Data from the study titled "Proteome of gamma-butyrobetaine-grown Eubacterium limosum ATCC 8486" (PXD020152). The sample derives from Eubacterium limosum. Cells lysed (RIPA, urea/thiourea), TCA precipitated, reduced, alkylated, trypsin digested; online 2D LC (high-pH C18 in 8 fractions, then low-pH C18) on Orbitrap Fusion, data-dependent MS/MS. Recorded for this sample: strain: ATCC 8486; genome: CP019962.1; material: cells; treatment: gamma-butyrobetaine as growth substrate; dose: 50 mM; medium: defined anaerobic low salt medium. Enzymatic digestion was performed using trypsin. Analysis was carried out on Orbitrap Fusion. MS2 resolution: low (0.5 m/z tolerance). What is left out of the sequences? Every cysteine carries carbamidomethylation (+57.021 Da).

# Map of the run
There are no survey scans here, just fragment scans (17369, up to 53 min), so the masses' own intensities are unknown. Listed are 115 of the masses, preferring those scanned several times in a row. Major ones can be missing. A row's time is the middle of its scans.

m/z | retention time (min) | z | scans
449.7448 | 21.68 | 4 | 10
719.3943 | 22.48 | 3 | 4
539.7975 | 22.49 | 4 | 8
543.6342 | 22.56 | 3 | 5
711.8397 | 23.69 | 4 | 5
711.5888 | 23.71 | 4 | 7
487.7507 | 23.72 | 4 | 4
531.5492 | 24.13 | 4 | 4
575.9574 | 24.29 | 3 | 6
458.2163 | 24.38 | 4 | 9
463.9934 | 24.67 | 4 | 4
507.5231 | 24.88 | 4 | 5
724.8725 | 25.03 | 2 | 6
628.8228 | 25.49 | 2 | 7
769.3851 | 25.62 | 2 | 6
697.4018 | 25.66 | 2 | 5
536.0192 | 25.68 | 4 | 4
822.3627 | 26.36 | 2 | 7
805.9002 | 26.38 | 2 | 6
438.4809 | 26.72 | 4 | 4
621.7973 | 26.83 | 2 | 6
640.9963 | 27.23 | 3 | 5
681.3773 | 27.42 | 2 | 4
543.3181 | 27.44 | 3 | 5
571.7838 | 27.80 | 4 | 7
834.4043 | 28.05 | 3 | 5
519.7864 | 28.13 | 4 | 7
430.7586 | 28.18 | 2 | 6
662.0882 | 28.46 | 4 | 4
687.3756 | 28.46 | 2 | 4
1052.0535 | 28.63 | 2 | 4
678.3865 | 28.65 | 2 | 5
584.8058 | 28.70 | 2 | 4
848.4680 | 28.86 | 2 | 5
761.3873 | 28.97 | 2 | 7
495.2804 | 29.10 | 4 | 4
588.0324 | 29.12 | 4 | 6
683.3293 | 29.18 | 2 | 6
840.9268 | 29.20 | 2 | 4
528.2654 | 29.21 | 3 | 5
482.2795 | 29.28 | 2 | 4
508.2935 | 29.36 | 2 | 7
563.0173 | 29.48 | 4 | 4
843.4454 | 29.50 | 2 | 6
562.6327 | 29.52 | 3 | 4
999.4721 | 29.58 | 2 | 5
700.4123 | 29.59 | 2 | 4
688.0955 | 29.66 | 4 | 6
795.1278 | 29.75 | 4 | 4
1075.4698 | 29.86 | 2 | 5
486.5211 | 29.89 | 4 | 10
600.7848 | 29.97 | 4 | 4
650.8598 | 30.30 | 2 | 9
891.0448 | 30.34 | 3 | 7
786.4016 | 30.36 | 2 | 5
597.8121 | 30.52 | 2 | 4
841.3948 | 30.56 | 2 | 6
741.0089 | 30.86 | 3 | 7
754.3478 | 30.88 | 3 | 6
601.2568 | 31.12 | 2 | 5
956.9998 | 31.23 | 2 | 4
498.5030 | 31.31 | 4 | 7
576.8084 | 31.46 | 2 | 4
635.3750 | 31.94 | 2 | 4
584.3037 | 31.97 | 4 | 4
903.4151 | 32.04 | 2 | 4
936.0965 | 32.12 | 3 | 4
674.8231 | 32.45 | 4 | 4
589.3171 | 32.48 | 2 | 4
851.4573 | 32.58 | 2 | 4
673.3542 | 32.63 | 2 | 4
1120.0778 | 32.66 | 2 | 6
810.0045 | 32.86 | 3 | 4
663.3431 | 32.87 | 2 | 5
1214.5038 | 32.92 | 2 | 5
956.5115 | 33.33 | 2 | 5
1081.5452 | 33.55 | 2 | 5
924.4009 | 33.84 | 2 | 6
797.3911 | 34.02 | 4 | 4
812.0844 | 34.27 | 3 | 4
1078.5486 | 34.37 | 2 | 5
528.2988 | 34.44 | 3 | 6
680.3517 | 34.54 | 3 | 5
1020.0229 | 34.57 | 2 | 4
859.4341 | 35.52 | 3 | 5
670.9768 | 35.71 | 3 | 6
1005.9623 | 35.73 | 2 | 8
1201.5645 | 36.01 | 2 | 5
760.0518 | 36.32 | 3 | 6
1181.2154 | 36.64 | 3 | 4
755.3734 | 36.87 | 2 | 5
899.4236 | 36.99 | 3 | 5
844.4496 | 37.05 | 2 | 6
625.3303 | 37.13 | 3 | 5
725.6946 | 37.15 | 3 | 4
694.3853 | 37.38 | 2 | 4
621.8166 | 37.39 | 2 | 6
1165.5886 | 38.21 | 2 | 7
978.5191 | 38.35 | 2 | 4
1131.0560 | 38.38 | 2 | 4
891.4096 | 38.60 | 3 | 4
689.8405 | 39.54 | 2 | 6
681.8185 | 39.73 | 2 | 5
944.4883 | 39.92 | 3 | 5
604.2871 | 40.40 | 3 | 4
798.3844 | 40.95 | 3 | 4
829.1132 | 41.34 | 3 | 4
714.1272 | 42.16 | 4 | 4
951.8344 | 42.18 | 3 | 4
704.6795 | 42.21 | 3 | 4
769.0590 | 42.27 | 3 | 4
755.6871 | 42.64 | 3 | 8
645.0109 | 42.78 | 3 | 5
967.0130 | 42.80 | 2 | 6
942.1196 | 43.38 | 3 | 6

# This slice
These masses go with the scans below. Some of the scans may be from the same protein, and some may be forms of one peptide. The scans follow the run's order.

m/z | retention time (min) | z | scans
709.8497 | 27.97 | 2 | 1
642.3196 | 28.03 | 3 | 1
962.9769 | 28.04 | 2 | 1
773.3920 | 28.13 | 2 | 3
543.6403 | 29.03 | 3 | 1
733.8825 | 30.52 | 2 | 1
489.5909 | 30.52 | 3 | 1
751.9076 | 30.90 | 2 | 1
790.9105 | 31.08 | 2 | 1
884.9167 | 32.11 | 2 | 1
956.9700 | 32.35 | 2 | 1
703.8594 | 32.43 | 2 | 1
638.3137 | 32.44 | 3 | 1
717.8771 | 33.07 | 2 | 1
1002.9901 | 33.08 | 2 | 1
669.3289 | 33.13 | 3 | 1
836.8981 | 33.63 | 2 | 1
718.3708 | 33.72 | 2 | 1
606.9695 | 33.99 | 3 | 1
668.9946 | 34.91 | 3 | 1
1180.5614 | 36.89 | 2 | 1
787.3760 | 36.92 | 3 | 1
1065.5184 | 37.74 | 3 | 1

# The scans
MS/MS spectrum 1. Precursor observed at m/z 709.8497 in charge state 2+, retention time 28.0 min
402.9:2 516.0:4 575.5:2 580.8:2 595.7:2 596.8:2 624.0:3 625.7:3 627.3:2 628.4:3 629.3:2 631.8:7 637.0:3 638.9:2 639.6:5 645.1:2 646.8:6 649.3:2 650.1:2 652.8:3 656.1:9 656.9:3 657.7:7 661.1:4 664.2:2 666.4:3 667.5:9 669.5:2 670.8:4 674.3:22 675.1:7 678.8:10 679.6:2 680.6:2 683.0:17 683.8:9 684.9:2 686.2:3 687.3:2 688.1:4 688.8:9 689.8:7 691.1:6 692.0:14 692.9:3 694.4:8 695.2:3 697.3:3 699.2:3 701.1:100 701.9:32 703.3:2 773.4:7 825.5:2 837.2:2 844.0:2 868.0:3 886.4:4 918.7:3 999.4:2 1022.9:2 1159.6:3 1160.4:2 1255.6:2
Peaks accounted for: y7 = 773.4; y8 = 886.4; y10 = 1159.6; b5-H2O = 628.4; b6-H2O = 699.2; b11-NH3 = 1255.6; precursor-H2O 2+ = 701.1; y10 M+1 = 1160.4
Call: QMCLLAHEAFAK (confidence 99%)

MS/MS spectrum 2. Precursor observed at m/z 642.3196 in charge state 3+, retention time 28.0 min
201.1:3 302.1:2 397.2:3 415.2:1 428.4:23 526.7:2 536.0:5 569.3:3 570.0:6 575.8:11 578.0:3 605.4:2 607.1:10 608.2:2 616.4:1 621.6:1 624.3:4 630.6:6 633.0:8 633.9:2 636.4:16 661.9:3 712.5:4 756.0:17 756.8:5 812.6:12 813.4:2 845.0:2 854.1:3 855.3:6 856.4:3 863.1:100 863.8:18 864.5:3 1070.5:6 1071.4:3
Peaks accounted for: y7 = 855.3; y7 2+ = 428.4; y11 2+ = 661.9; y12 2+ = 712.5; y13 2+ = 756.0; y14 2+ = 812.6; y15 2+ = 863.1; b2 = 201.1; b3 = 302.1; b4 = 415.2; b10 = 1070.5; b12 2+ = 633.0; y15-H2O 2+ = 854.1; b4-H2O = 397.2; precursor-H2O 3+ = 636.4; y7 M+1 = 856.4; b10 M+1 = 1071.4
Call: SITLSTLHGCPPDEIER (confidence 99%)

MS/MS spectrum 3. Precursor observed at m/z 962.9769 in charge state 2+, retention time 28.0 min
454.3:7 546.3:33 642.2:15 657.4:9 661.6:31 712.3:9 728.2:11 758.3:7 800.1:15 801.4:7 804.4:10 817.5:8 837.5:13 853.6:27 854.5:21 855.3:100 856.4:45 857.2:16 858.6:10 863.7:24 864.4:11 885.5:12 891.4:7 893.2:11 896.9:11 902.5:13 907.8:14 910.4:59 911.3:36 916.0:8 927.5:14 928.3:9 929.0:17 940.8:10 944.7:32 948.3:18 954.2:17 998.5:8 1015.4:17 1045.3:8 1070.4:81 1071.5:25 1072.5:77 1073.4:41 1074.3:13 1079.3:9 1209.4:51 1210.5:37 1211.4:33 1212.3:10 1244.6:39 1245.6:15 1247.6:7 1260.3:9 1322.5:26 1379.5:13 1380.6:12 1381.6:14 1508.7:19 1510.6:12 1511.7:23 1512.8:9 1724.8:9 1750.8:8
Same neutral mass as scan 2, at another charge and at about the same time. Shared peaks include that scan's b10, y7 and y12 2+.
Peaks accounted for: y4 = 546.3; y6 = 758.3; y7 = 855.3; y8 = 1015.4; y9 = 1072.5; y10 = 1209.4; y11 = 1322.5; y12 2+ = 712.3; y13 = 1510.6; y15 = 1724.8; b8 = 853.6; b9 = 910.4; b10 = 1070.4; b13 = 1379.5; b14 = 1508.7; b16 = 1750.8; y7-H2O = 837.5; b12-NH3 = 1247.6; y11 2+ or y5 = 661.6; precursor-H2O 2+ = 954.2; y7 M+1 = 856.4; b9 M+1 = 911.3; b10 M+1 = 1071.5; y9 M+1 = 1073.4; y10 M+1 = 1210.5; b13 M+1 = 1380.6
Call: SITLSTLHGCPPDEIER (confidence 99%)

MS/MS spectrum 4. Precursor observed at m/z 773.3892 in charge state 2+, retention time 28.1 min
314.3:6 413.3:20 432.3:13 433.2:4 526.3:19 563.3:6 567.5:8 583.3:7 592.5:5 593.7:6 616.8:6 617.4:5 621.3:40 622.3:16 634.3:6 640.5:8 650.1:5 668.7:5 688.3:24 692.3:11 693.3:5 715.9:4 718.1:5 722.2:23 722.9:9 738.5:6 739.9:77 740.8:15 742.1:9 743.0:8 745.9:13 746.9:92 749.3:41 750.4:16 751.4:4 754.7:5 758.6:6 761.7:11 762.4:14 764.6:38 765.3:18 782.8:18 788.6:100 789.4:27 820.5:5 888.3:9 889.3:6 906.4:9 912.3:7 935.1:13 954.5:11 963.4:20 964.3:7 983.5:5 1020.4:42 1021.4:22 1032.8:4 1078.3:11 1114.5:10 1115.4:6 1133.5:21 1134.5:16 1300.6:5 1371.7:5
Peaks accounted for: y4 = 432.3; y5 = 563.3; y6 = 634.3; y9 = 906.4; y10 = 963.4; y11 = 1020.4; y12 = 1133.5; y13 2+ = 616.8; y15 2+ = 715.9; b3 = 314.3; b4 = 413.3; b5 = 526.3; b6 = 583.3; b7 = 640.5; b10 = 912.3; b11 = 983.5; b12 = 1114.5; b14 = 1300.6; b15 = 1371.7; y9-H2O = 888.3; precursor-H2O 2+ = 764.6; precursor-NH3 2+ = 765.3; y4 M+1 = 433.2; y10 M+1 = 964.3; y11 M+1 = 1021.4; y12 M+1 = 1134.5
Call: DVVVIGGGNTAMDAAR (confidence 99%)

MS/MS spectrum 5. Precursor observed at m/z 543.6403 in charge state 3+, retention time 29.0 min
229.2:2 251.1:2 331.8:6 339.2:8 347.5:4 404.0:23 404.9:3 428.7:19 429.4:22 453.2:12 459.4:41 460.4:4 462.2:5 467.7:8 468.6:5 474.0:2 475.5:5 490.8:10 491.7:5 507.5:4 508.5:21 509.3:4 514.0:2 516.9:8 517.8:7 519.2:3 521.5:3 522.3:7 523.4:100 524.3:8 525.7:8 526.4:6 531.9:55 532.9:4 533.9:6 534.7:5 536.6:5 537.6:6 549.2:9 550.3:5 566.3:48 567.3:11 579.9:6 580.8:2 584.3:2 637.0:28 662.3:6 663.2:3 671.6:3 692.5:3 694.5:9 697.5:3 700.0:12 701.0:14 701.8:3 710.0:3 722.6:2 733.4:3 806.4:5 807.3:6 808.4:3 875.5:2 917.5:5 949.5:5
Peaks accounted for: y5 = 549.2; y6 = 662.3; y7 = 733.4; y9 = 917.5; y9 2+ = 459.4; y10 2+ = 523.4; y11 2+ = 579.9; y12 2+ = 637.0; y13 2+ = 701.0; b2 = 229.2; b3-H2O = 339.2; b4-H2O = 453.2; b5-H2O = 566.3; b6-H2O = 694.5; b10-H2O 2+ = 531.9; y6 M+1 = 663.2
Call: EVQNLKPSALSMLAK (confidence 99%)

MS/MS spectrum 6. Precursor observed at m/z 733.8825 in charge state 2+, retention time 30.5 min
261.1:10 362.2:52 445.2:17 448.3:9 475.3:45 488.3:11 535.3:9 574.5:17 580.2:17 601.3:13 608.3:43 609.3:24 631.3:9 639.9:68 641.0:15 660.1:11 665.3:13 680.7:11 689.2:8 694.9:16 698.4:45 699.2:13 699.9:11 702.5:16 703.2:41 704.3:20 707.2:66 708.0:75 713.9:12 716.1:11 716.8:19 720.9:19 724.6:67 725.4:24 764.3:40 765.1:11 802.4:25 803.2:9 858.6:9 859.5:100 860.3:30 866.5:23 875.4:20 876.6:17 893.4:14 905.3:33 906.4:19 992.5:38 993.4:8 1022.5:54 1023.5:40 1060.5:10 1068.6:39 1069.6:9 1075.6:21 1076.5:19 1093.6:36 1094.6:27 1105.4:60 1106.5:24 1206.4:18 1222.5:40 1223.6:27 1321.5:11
Peaks accounted for: y2 = 261.1; y3 = 362.2; y4 = 475.3; y5 = 574.5; y6 = 703.2; y7 = 802.4; y8 = 859.5; y9 = 1022.5; y10 = 1093.6; y11 = 1222.5; b4 = 445.2; b5 = 608.3; b6 = 665.3; b7 = 764.3; b8 = 893.4; b9 = 992.5; b10 = 1105.4; b11 = 1206.4; y10-H2O = 1075.6; b8-H2O = 875.4; a5 = 580.2; precursor-H2O 2+ = 724.6; y6 M+1 = 704.3; b7 M+1 = 765.1; y8 M+1 = 860.3; b9 M+1 = 993.4; y9 M+1 = 1023.5; y10 M+1 = 1094.6; b10 M+1 = 1106.5; y11 M+1 = 1223.6
Call: LMEAYGVEVITNK (confidence 99%)

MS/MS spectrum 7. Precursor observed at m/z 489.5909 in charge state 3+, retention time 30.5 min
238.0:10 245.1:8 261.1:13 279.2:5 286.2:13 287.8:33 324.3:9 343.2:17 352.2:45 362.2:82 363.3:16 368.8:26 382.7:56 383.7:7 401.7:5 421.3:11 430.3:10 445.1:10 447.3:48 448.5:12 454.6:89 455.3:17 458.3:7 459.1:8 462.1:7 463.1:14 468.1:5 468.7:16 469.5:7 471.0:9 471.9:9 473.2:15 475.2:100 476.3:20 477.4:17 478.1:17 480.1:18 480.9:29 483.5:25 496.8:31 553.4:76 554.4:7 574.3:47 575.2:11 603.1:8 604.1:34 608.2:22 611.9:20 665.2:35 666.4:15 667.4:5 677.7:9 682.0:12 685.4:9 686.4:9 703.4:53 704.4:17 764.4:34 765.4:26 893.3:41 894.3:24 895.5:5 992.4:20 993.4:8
Same neutral mass as scan 6, in a different charge state and at about the same time. Recurring here: that scan's b7, b8, b9, y2, y3, y4, y5 and y6.
Peaks accounted for: y2 = 261.1; y3 = 362.2; y4 = 475.2; y5 = 574.3; y5 2+ = 287.8; y6 = 703.4; y6 2+ = 352.2; y7 2+ = 401.7; y8 2+ = 430.3; y11 2+ = 611.9; b2 = 245.1; b4 = 445.1; b5 = 608.2; b6 = 665.2; b7 = 764.4; b7 2+ = 382.7; b8 = 893.3; b8 2+ = 447.3; b9 = 992.4; b9 2+ = 496.8; b10 2+ = 553.4; b11 2+ = 604.1; y4-NH3 = 458.3; y6-H2O = 685.4; y8-H2O 2+ = 421.3; b6-H2O 2+ = 324.3; y3 M+1 = 363.3; y4 M+1 = 476.3; y5 M+1 = 575.2; b6 M+1 = 666.4; y6 M+1 = 704.4; b8 M+1 = 894.3; b9 M+1 = 993.4
Call: LMEAYGVEVITNK (confidence 99%)

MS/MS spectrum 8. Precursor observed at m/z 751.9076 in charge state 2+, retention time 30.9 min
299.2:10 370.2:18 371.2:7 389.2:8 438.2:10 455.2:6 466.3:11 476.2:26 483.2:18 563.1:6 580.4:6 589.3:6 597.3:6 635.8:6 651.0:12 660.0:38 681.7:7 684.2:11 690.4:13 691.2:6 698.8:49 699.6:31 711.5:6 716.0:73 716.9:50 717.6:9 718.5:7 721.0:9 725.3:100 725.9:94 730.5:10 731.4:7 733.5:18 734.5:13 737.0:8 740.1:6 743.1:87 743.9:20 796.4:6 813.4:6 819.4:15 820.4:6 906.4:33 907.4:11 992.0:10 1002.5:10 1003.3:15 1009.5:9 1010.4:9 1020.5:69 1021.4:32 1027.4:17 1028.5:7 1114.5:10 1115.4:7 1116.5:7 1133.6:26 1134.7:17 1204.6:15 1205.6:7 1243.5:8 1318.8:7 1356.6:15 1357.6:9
Peaks accounted for: y3 = 389.2; y4 = 476.2; y5 = 589.3; y6 = 690.4; y7 = 819.4; y8 = 906.4; y9 = 1020.5; y10 = 1133.6; y11 = 1204.6; y12 = 1318.8; y12 2+ = 660.0; b3 = 299.2; b4 = 370.2; b5 = 483.2; b6 = 597.3; b7 = 684.2; b8 = 813.4; b10 = 1027.4; b11 = 1114.5; b12 = 1243.5; b13 = 1356.6; y9-H2O = 1002.5; y12-H2O 2+ = 651.0; b5-NH3 = 466.3; b6-NH3 = 580.4; b8-NH3 = 796.4; b10-H2O = 1009.5; a5 = 455.2; precursor-H2O 2+ = 743.1; y7 M+1 = 820.4; y8 M+1 = 907.4; y9 M+1 = 1021.4; b10 M+1 = 1028.5; b11 M+1 = 1115.4; y10 M+1 = 1134.7; y11 M+1 = 1205.6; b13 M+1 = 1357.6
Call: ALNALNSETLSELK (confidence 99%)

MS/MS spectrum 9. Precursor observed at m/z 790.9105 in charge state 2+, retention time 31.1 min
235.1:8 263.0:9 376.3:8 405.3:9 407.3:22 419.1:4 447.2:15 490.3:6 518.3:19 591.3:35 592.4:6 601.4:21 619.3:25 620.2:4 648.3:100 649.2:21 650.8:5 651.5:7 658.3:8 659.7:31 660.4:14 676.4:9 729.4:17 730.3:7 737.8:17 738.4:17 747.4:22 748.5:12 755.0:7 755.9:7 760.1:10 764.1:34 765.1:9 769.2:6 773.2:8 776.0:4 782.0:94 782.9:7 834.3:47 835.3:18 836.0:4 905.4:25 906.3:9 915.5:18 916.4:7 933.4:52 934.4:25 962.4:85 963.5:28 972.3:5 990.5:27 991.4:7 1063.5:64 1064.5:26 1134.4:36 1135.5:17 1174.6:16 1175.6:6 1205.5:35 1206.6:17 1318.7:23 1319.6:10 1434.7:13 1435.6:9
Peaks accounted for: y3 = 407.3; y5 = 591.3; y6 = 648.3; y7 = 834.3; y8 = 905.4; y9 = 962.4; y10 = 1063.5; y11 = 1134.4; y12 = 1205.5; y13 = 1318.7; y13 2+ = 659.7; b2 = 263.0; b3 = 376.3; b4 = 447.2; b5 = 518.3; b6 = 619.3; b7 = 676.4; b8 = 747.4; b9 = 933.4; b10 = 990.5; b12 = 1174.6; b14 = 1434.7; y13-H2O 2+ = 650.8; b6-H2O = 601.4; b7-H2O = 658.3; b8-H2O = 729.4; b9-H2O = 915.5; a2 = 235.1; a4 = 419.1; a5 = 490.3; precursor-H2O 2+ = 782.0; y5 M+1 = 592.4; b6 M+1 = 620.2; y6 M+1 = 649.2; b8-H2O M+1 = 730.3; b8 M+1 = 748.5; y7 M+1 = 835.3; y8 M+1 = 906.3; b9-H2O M+1 = 916.4; b9 M+1 = 934.4; y9 M+1 = 963.5; b10 M+1 = 991.4; y10 M+1 = 1064.5; y11 M+1 = 1135.5; b12 M+1 = 1175.6; y12 M+1 = 1206.6; y13 M+1 = 1319.6; b14 M+1 = 1435.6
Call: YVIAATGAWGPSPYK (confidence 99%)

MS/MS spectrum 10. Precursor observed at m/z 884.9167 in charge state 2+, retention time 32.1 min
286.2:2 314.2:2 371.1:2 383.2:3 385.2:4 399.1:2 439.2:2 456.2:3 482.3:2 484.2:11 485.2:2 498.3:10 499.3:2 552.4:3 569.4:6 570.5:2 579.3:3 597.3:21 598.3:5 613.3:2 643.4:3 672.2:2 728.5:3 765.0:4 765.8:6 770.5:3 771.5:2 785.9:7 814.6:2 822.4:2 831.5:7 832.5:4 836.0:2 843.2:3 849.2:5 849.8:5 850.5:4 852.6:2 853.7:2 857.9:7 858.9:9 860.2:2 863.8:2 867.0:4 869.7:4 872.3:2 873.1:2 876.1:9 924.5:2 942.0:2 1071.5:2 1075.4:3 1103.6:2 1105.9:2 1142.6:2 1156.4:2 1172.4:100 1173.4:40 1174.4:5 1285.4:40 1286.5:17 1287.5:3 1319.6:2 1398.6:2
Peaks accounted for: y5 = 613.3; y9 = 1075.4; y10 = 1172.4; y11 = 1285.4; y11 2+ = 643.4; y13 2+ = 728.5; y14 2+ = 785.9; b4 = 371.1; b5 = 484.2; b6 = 597.3; b12 = 1319.6; b6-H2O = 579.3; a3 = 286.2; a5 = 456.2; a6 = 569.4; precursor-H2O 2+ = 876.1; b5 M+1 = 485.2; b6 M+1 = 598.3; y10 M+1 = 1173.4; y11 M+1 = 1286.5
Call: VVDGILPSEDMYMSGR (confidence 98%)

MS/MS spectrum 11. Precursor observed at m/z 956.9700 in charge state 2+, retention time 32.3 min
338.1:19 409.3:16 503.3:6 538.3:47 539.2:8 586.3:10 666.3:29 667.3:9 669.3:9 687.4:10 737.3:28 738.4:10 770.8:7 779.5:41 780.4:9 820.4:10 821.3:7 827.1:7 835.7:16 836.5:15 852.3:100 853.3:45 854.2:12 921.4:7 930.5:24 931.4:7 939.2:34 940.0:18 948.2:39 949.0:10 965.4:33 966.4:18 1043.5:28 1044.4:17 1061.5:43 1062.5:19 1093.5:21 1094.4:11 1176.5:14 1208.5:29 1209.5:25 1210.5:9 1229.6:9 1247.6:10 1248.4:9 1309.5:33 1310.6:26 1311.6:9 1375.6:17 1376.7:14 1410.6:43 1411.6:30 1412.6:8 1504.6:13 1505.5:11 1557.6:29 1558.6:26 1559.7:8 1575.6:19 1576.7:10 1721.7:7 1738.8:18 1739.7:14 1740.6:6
Peaks accounted for: y3 = 409.3; y4 = 538.3; y5 = 666.3; y6 = 737.3; y7 = 852.3; y8 = 965.4; y9 = 1093.5; y10 = 1208.5; y11 = 1309.5; y12 = 1410.6; y13 = 1557.6; y13 2+ = 779.5; b4 = 503.3; b7 = 820.4; b9 = 1061.5; b10 = 1176.5; b11 = 1247.6; b12 = 1375.6; b13 = 1504.6; b14 = 1575.6; b15 = 1738.8; y14-H2O 2+ = 827.1; b5-H2O = 586.3; b6-H2O = 687.4; b8-H2O = 930.5; b9-H2O = 1043.5; b11-H2O = 1229.6; b15-NH3 = 1721.7; y2 or b3-H2O = 338.1; precursor-H2O 2+ = 948.2; y4 M+1 = 539.2; y5 M+1 = 667.3; y6 M+1 = 738.4; y7 M+1 = 853.3; y8 M+1 = 966.4; b9 M+1 = 1062.5; y9 M+1 = 1094.4; y10 M+1 = 1209.5; b11 M+1 = 1248.4; y11 M+1 = 1310.6; b12 M+1 = 1376.7; y12 M+1 = 1411.6; b13 M+1 = 1505.5; y13 M+1 = 1558.6; b14 M+1 = 1576.7; b15 M+1 = 1739.7
Call: ELIFTTDQIDAQEAYR (confidence 99%)

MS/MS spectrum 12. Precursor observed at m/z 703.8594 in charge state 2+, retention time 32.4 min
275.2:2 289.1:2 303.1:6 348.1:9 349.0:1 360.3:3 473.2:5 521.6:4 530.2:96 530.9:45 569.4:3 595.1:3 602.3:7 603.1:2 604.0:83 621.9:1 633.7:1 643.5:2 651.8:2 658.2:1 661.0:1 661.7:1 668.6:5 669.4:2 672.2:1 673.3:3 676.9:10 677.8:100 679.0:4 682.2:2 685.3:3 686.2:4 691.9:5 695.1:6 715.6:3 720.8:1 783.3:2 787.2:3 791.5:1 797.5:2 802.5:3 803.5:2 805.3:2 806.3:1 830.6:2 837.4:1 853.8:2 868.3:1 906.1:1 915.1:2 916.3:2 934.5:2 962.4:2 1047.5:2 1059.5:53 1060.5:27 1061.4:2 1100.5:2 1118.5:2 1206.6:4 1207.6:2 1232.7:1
Peaks accounted for: y2 = 289.1; y3 = 360.3; y4 = 473.2; y5 = 602.3; y7 = 802.5; y9 = 1059.5; y9 2+ = 530.2; y10 = 1206.6; y10 2+ = 604.0; b3 = 348.1; b7 = 805.3; b8 = 934.5; b9 = 1047.5; b10 = 1118.5; b7-H2O = 787.2; b8-H2O = 916.3; y7 M+1 = 803.5; b7 M+1 = 806.3; y9 M+1 = 1060.5; y10 M+1 = 1207.6
Call: SLFPCSIELANR (confidence 99%)

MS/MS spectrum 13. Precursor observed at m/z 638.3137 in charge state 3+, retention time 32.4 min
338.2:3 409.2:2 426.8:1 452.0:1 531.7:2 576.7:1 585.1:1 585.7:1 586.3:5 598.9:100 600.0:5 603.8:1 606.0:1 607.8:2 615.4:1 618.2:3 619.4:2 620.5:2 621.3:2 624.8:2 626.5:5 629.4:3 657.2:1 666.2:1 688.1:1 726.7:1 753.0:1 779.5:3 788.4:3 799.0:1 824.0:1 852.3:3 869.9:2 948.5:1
Peaks accounted for: y7 = 852.3; b14 2+ = 788.4; b5-H2O = 586.3
Call: ELIFTTDQIDAQEAYR (confidence 90%)

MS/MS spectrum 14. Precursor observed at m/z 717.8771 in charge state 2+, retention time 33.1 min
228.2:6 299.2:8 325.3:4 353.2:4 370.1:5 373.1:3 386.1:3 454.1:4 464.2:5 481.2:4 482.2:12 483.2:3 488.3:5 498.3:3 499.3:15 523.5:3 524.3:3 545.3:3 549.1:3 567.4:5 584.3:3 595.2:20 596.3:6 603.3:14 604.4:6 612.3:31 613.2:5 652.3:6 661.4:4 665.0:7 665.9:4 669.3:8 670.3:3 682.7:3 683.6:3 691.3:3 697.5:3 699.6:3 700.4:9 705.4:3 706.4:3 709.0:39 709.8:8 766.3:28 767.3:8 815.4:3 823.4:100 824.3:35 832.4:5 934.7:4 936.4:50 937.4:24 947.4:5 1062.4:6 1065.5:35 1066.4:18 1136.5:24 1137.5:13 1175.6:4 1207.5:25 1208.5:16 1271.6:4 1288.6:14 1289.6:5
Peaks accounted for: y3 = 373.1; y4 = 488.3; y5 = 603.3; y6 = 766.3; y7 = 823.4; y8 = 936.4; y9 = 1065.5; y10 = 1136.5; y11 = 1207.5; y12 2+ = 661.4; b2 = 228.2; b3 = 299.2; b4 = 370.1; b5 = 499.3; b6 = 612.3; b7 = 669.3; b8 = 832.4; b9 = 947.4; b10 = 1062.4; b11 = 1175.6; b12 = 1288.6; b4-NH3 = 353.2; b5-H2O = 481.2; b5-NH3 = 482.2; b6-NH3 = 595.2; b8-NH3 = 815.4; b12-NH3 = 1271.6; a6 = 584.3; precursor-H2O 2+ = 709.0; b5-NH3 M+1 = 483.2; b6-NH3 M+1 = 596.3; b6 M+1 = 613.2; b7 M+1 = 670.3; y6 M+1 = 767.3; y7 M+1 = 824.3; y8 M+1 = 937.4; y9 M+1 = 1066.4; y10 M+1 = 1137.5; y11 M+1 = 1208.5; b12 M+1 = 1289.6
Call: LNAAELGYDDLLK (confidence 99%)

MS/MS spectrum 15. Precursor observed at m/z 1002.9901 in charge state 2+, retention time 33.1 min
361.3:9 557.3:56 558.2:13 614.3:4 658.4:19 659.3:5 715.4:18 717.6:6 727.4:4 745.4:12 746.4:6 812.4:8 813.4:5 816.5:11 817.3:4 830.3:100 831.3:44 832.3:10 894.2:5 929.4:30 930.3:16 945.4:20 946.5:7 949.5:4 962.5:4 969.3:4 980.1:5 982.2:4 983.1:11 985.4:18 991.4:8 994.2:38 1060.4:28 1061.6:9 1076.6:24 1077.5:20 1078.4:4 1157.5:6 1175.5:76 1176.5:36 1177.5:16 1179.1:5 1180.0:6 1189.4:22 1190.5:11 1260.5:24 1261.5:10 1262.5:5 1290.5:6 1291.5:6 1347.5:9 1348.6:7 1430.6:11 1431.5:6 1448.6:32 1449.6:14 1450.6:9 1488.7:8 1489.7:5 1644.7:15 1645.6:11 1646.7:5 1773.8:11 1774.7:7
Peaks accounted for: y5 = 557.3; y6 = 658.4; y7 = 715.4; y8 = 830.3; y9 = 929.4; y10 = 1060.4; y11 = 1189.4; y12 = 1260.5; y14 = 1488.7; b8 = 745.4; b9 = 816.5; b10 = 945.4; b11 = 1076.6; b12 = 1175.5; b13 = 1290.5; b14 = 1347.5; b15 = 1448.6; b17 = 1644.7; b18 = 1773.8; b7-H2O = 614.3; b8-H2O = 727.4; b12-H2O = 1157.5; b15-H2O = 1430.6; y3 or a4 = 361.3; precursor-H2O 2+ = 994.2; y5 M+1 = 558.2; y6 M+1 = 659.3; b8 M+1 = 746.4; y8 M+1 = 831.3; y9 M+1 = 930.3; b10 M+1 = 946.5; y10 M+1 = 1061.6; b11 M+1 = 1077.5; b12 M+1 = 1176.5; y11 M+1 = 1190.5; y12 M+1 = 1261.5; b14 M+1 = 1348.6; b15 M+1 = 1449.6; y14 M+1 = 1489.7; b17 M+1 = 1645.6; b18 M+1 = 1774.7
Call: AFVAGADIAEMVN(+0.98)GTPVEGR (confidence 99%)

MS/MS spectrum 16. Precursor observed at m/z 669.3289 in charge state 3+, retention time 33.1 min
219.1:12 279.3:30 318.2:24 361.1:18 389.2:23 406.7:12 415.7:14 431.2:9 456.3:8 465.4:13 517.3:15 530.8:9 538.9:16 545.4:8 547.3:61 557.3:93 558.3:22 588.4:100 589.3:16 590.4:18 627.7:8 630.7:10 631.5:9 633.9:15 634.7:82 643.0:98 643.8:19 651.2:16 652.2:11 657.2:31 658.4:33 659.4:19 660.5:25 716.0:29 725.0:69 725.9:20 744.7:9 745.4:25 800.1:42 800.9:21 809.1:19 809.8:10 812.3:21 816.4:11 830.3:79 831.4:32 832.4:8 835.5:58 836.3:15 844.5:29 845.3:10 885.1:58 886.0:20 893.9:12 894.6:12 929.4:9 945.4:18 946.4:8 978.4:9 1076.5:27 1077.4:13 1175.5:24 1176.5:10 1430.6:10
Peaks accounted for: y3 = 361.1; y5 = 557.3; y5 2+ = 279.3; y6 = 658.4; y8 = 830.3; y8 2+ = 415.7; y9 = 929.4; y9 2+ = 465.4; y10 2+ = 530.8; y12 2+ = 630.7; y14 2+ = 744.7; y16 2+ = 809.1; y17 2+ = 844.5; y18 2+ = 893.9; b2 = 219.1; b3 = 318.2; b4 = 389.2; b6 = 517.3; b8 = 745.4; b9 = 816.4; b10 = 945.4; b11 = 1076.5; b11 2+ = 538.9; b12 = 1175.5; b12 2+ = 588.4; b15 2+ = 725.0; y16-H2O 2+ = 800.1; y17-H2O 2+ = 835.5; y18-H2O 2+ = 885.1; b15-H2O = 1430.6; b15-H2O 2+ = 716.0; y5 M+1 = 558.3; y8 M+1 = 831.4; b10 M+1 = 946.4; b11 M+1 = 1077.4; b12 M+1 = 1176.5
Call: AFVAGADIAEMVN(+0.98)GTPVEGR via the M+1 peak (confidence 90%)

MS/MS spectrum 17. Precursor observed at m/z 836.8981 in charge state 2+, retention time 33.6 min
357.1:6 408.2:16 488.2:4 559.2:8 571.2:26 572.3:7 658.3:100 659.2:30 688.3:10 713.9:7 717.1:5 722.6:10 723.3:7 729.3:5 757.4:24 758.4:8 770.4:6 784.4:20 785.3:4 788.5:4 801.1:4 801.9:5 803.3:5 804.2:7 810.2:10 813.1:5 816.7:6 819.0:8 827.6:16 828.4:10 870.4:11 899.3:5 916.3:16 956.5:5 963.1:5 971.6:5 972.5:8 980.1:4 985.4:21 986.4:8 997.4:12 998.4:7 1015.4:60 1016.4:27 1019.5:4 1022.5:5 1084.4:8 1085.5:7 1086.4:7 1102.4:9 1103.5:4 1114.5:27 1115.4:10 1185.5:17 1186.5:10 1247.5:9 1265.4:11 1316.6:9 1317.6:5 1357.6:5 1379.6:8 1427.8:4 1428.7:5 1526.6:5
Peaks accounted for: y3 = 408.2; y4 = 571.2; y5 = 658.3; y6 = 757.4; y7 = 870.4; y8 = 985.4; y9 = 1114.5; y10 = 1185.5; y11 = 1316.6; b3 = 357.1; b4 = 488.2; b5 = 559.2; b6 = 688.3; b7 = 803.3; b8 = 916.3; b9 = 1015.4; b10 = 1102.4; b11 = 1265.4; b12 = 1379.6; b13 = 1526.6; b8-NH3 = 899.3; b9-H2O = 997.4; b10-H2O = 1084.4; b11-H2O = 1247.5; precursor-H2O 2+ = 827.6; y4 M+1 = 572.3; y5 M+1 = 659.2; y6 M+1 = 758.4; y8 M+1 = 986.4; b9 M+1 = 1016.4; b10 M+1 = 1103.5; y9 M+1 = 1115.4; y10 M+1 = 1186.5; y11 M+1 = 1317.6
Call: LDQMAEDLVSYNFK (confidence 99%)

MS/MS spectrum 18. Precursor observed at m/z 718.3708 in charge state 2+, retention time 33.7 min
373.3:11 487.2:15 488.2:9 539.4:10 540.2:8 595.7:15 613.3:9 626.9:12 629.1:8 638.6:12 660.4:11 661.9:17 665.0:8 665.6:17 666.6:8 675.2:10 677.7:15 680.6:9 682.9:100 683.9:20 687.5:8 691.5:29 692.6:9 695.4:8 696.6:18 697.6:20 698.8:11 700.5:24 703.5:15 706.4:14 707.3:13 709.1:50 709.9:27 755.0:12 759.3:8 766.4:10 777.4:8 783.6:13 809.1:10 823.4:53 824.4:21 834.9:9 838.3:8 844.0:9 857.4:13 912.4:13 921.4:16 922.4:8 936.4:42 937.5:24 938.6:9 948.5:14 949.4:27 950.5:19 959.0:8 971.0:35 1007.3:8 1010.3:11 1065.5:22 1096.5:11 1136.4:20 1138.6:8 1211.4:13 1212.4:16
Relative to scan 14, the neutral mass is about 0.99 Da heavier. Shared peaks include scan 14's y3, y6, y7, y8, y9 and y10.
Peaks accounted for: y3 = 373.3; y6 = 766.4; y7 = 823.4; y8 = 936.4; y9 = 1065.5; y10 = 1136.4; y12 2+ = 661.9; b6 = 613.3; b9 = 948.5; precursor-H2O 2+ = 709.1; y7 M+1 = 824.4; y8 M+1 = 937.5
Call: LN(+0.98)AAELGYDDLLK (confidence 98%)

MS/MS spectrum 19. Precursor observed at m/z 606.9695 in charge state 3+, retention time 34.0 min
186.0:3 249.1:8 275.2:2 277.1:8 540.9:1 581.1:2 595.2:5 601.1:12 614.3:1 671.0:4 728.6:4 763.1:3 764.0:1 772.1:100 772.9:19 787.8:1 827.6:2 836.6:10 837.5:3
Peaks accounted for: y2 = 275.2; y12 2+ = 671.0; y13 2+ = 728.6; y14 2+ = 772.1; y15 2+ = 836.6; b2 = 277.1; y14-H2O 2+ = 763.1; y15-H2O 2+ = 827.6; a2 = 249.1; precursor-H2O 3+ = 601.1
Call: FESDLFGLAFSTNDKK (confidence 90%)

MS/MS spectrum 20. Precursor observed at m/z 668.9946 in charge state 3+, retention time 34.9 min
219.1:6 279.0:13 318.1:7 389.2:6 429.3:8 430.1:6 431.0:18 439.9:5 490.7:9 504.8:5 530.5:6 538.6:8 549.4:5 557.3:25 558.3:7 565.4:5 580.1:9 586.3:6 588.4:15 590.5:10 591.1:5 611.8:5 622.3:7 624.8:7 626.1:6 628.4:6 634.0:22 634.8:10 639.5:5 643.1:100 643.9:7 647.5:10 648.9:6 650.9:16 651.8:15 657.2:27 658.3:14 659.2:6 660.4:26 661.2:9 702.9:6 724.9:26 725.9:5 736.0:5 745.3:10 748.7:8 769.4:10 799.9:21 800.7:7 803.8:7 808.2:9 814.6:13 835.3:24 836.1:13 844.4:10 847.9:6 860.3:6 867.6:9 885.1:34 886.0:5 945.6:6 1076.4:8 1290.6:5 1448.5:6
The same neutral mass as scan 15, at another charge, but 2 min later. The peaks in common include that scan's b8, b10, b11, b13, b15 and y5.
Peaks accounted for: y5 = 557.3; y5 2+ = 279.0; y17 2+ = 844.4; b2 = 219.1; b3 = 318.1; b4 = 389.2; b8 = 745.3; b10 = 945.6; b11 = 1076.4; b11 2+ = 538.6; b12 2+ = 588.4; b13 = 1290.6; b15 = 1448.5; b15 2+ = 724.9; y11-H2O 2+ = 586.3; y14-H2O 2+ = 736.0; y16-H2O 2+ = 799.9; y17-H2O 2+ = 835.3; y18-H2O 2+ = 885.1; y5 M+1 = 558.3
Call: AFVAGADIAEMVN(+0.98)GTPVEGR (confidence 65%)

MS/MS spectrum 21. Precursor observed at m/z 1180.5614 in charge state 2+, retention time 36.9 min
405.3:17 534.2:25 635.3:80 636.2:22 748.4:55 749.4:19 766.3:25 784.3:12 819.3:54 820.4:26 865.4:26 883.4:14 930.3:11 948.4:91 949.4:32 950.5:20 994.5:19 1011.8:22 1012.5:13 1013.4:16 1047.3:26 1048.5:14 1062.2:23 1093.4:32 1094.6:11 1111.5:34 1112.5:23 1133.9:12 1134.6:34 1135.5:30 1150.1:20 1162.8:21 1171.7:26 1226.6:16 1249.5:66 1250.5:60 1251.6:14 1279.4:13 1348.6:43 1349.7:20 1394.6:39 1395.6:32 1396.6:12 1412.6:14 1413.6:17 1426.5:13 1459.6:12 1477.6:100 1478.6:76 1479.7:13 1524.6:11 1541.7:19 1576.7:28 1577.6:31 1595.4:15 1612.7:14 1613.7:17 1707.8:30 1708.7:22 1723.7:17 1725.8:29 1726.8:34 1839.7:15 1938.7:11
Peaks accounted for: y3 = 405.3; y4 = 534.2; y5 = 635.3; y6 = 748.4; y7 = 819.3; y8 = 948.4; y10 = 1134.6; y11 = 1249.5; y12 = 1348.6; y13 = 1477.6; y14 = 1576.7; y15 = 1723.7; b7 = 784.3; b8 = 883.4; b9 = 1012.5; b10 = 1111.5; b11 = 1226.6; b13 = 1412.6; b14 = 1541.7; b15 = 1612.7; b16 = 1725.8; y8-H2O = 930.3; b7-H2O = 766.3; b8-H2O = 865.4; b9-H2O = 994.5; b13-H2O = 1394.6; b16-H2O = 1707.8; precursor-H2O 2+ = 1171.7; y5 M+1 = 636.2; y6 M+1 = 749.4; y7 M+1 = 820.4; y8 M+1 = 949.4; b10 M+1 = 1112.5; y10 M+1 = 1135.5; y11 M+1 = 1250.5; y12 M+1 = 1349.7; b13-H2O M+1 = 1395.6; y13 M+1 = 1478.6; y14 M+1 = 1577.6; b15 M+1 = 1613.7; b16-H2O M+1 = 1708.7; b16 M+1 = 1726.8
Call: SYVTADFVEVDSVEALTETER (confidence 99%)

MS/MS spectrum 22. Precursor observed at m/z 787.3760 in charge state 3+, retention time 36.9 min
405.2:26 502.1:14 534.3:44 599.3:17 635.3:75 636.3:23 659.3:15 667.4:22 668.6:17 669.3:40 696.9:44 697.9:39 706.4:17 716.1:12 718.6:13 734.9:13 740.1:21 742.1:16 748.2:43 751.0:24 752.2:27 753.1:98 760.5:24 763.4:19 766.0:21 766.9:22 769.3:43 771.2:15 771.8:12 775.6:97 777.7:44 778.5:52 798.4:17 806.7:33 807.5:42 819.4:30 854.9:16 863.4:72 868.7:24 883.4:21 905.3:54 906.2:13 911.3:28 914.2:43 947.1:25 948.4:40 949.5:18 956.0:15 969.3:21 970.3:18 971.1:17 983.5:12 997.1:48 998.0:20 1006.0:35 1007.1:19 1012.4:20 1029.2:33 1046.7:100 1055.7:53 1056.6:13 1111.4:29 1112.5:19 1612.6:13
The same neutral mass as scan 21, at another charge and at about the same time. Shared peaks include scan 21's b10, b15, y3, y4, y5, y6, y7 and y8.
Peaks accounted for: y3 = 405.2; y4 = 534.3; y5 = 635.3; y6 = 748.2; y7 = 819.4; y8 = 948.4; y18 2+ = 1006.0; y19 2+ = 1055.7; b8 = 883.4; b9 = 1012.4; b10 = 1111.4; b14 2+ = 771.8; b15 = 1612.6; b15 2+ = 806.7; b16 2+ = 863.4; b17 2+ = 914.2; b19 2+ = 1029.2; y5 M+1 = 636.3; y8 M+1 = 949.5; b10 M+1 = 1112.5
Call: SYVTADFVEVDSVEALTETER (confidence 99%)

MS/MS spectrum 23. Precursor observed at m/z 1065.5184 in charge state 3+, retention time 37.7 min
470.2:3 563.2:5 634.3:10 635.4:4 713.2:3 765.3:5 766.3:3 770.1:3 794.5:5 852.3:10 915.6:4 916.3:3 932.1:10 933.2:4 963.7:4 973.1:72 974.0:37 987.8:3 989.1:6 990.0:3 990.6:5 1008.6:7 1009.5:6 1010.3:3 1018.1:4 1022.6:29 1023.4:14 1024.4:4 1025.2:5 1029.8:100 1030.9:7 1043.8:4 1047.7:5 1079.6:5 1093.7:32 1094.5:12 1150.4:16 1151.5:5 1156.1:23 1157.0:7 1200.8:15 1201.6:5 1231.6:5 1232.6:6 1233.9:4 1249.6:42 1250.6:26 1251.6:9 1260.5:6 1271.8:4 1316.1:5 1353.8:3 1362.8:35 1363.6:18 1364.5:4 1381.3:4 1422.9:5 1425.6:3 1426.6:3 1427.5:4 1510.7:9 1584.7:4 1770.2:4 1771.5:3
Peaks accounted for: y4 = 563.2; y5 = 634.3; y6 = 765.3; y7 = 852.3; y9 = 1094.5; y13 = 1425.6; y17 2+ = 915.6; y18 2+ = 973.1; y19 2+ = 1022.6; y21 2+ = 1093.7; y22 2+ = 1150.4; y23 2+ = 1200.8; y26 2+ = 1362.8; b4 = 470.2; b7 = 794.5; b9 = 1008.6; b10 = 1079.6; b12 = 1249.6; b15 = 1584.7; b26 2+ = 1316.1; b29 2+ = 1510.7; b9-H2O = 990.6; b12-H2O = 1231.6; b12-NH3 = 1232.6; y5 M+1 = 635.4; y6 M+1 = 766.3; b12 M+1 = 1250.6; y13 M+1 = 1426.6
Call: LENIPQVTIAAVN(+0.98)GYALGGGCELSMACDIR via the M+1 peak (confidence 90%)

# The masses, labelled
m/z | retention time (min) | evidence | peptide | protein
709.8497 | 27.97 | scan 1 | QMCLLAHEAFAK | short-chain-enoyl-CoA hydratase (A0AAC9QTL3)
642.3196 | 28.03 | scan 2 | SITLSTLHGCPPDEIER | Selenate reductase subunit YgfK (A0AAC9QXC5)
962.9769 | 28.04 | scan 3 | SITLSTLHGCPPDEIER | Selenate reductase subunit YgfK (A0AAC9QXC5)
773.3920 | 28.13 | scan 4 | DVVVIGGGNTAMDAAR | Selenate reductase subunit YgfK (A0AAC9QXC5)
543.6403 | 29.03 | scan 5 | EVQNLKPSALSMLAK | Selenate reductase subunit YgfK (A0AAC9QXC5)
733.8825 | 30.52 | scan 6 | LMEAYGVEVITNK | Selenate reductase subunit YgfK (A0AAC9QXC5)
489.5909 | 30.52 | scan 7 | LMEAYGVEVITNK | Selenate reductase subunit YgfK (A0AAC9QXC5)
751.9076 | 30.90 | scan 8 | ALNALNSETLSELK | short-chain-enoyl-CoA hydratase (A0AAC9QTL3)
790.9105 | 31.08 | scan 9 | YVIAATGAWGPSPYK | Selenate reductase subunit YgfK (A0AAC9QXC5)
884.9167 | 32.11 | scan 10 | VVDGILPSEDMYMSGR | Selenate reductase subunit YgfK (A0AAC9QXC5)
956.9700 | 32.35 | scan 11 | ELIFTTDQIDAQEAYR | short-chain-enoyl-CoA hydratase (A0AAC9QTL3)
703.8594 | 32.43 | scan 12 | SLFPCSIELANR | Selenate reductase subunit YgfK (A0AAC9QXC5)
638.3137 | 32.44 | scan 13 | ELIFTTDQIDAQEAYR | short-chain-enoyl-CoA hydratase (A0AAC9QTL3)
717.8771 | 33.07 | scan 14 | LNAAELGYDDLLK | Selenate reductase subunit YgfK (A0AAC9QXC5)
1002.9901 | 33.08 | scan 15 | AFVAGADIAEMVN(+0.98)GTPVEGR | short-chain-enoyl-CoA hydratase (A0AAC9QTL3)
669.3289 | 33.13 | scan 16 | AFVAGADIAEMVN(+0.98)GTPVEGR via the M+1 peak | short-chain-enoyl-CoA hydratase (A0AAC9QTL3)
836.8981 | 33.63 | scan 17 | LDQMAEDLVSYNFK | Selenate reductase subunit YgfK (A0AAC9QXC5)
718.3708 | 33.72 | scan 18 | LN(+0.98)AAELGYDDLLK | Selenate reductase subunit YgfK (A0AAC9QXC5)
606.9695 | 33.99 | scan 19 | FESDLFGLAFSTNDKK | short-chain-enoyl-CoA hydratase (A0AAC9QTL3)
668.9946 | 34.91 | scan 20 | AFVAGADIAEMVN(+0.98)GTPVEGR (uncertain) | short-chain-enoyl-CoA hydratase (A0AAC9QTL3), if the peptide is right
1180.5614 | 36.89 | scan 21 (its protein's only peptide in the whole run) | SYVTADFVEVDSVEALTETER | dut (rests on one peptide)
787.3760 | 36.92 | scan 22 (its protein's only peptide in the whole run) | SYVTADFVEVDSVEALTETER | dut (rests on one peptide)
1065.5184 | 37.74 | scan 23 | LENIPQVTIAAVN(+0.98)GYALGGGCELSMACDIR via the M+1 peak | short-chain-enoyl-CoA hydratase (A0AAC9QTL3)

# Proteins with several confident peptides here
- Scans 1, 8, 11, 13, 15, 16, 19 and 23: 6 peptides of short-chain-enoyl-CoA hydratase (B2M23_07590, A0AAC9QTL3). These scans cover residues 22-35, 59-120, 158-173 and 226-241 of its 258 residues. Scan 20 may belong here too.
- Scans 2, 3, 4, 5, 6, 7, 9, 10, 12, 14, 17 and 18: 9 peptides of Selenate reductase subunit YgfK (B2M23_18870, A0AAC9QXC5). These scans cover residues 212-228, 313-340, 388-416, 518-530, 599-611, 626-640 and 668-683 of its 998 residues.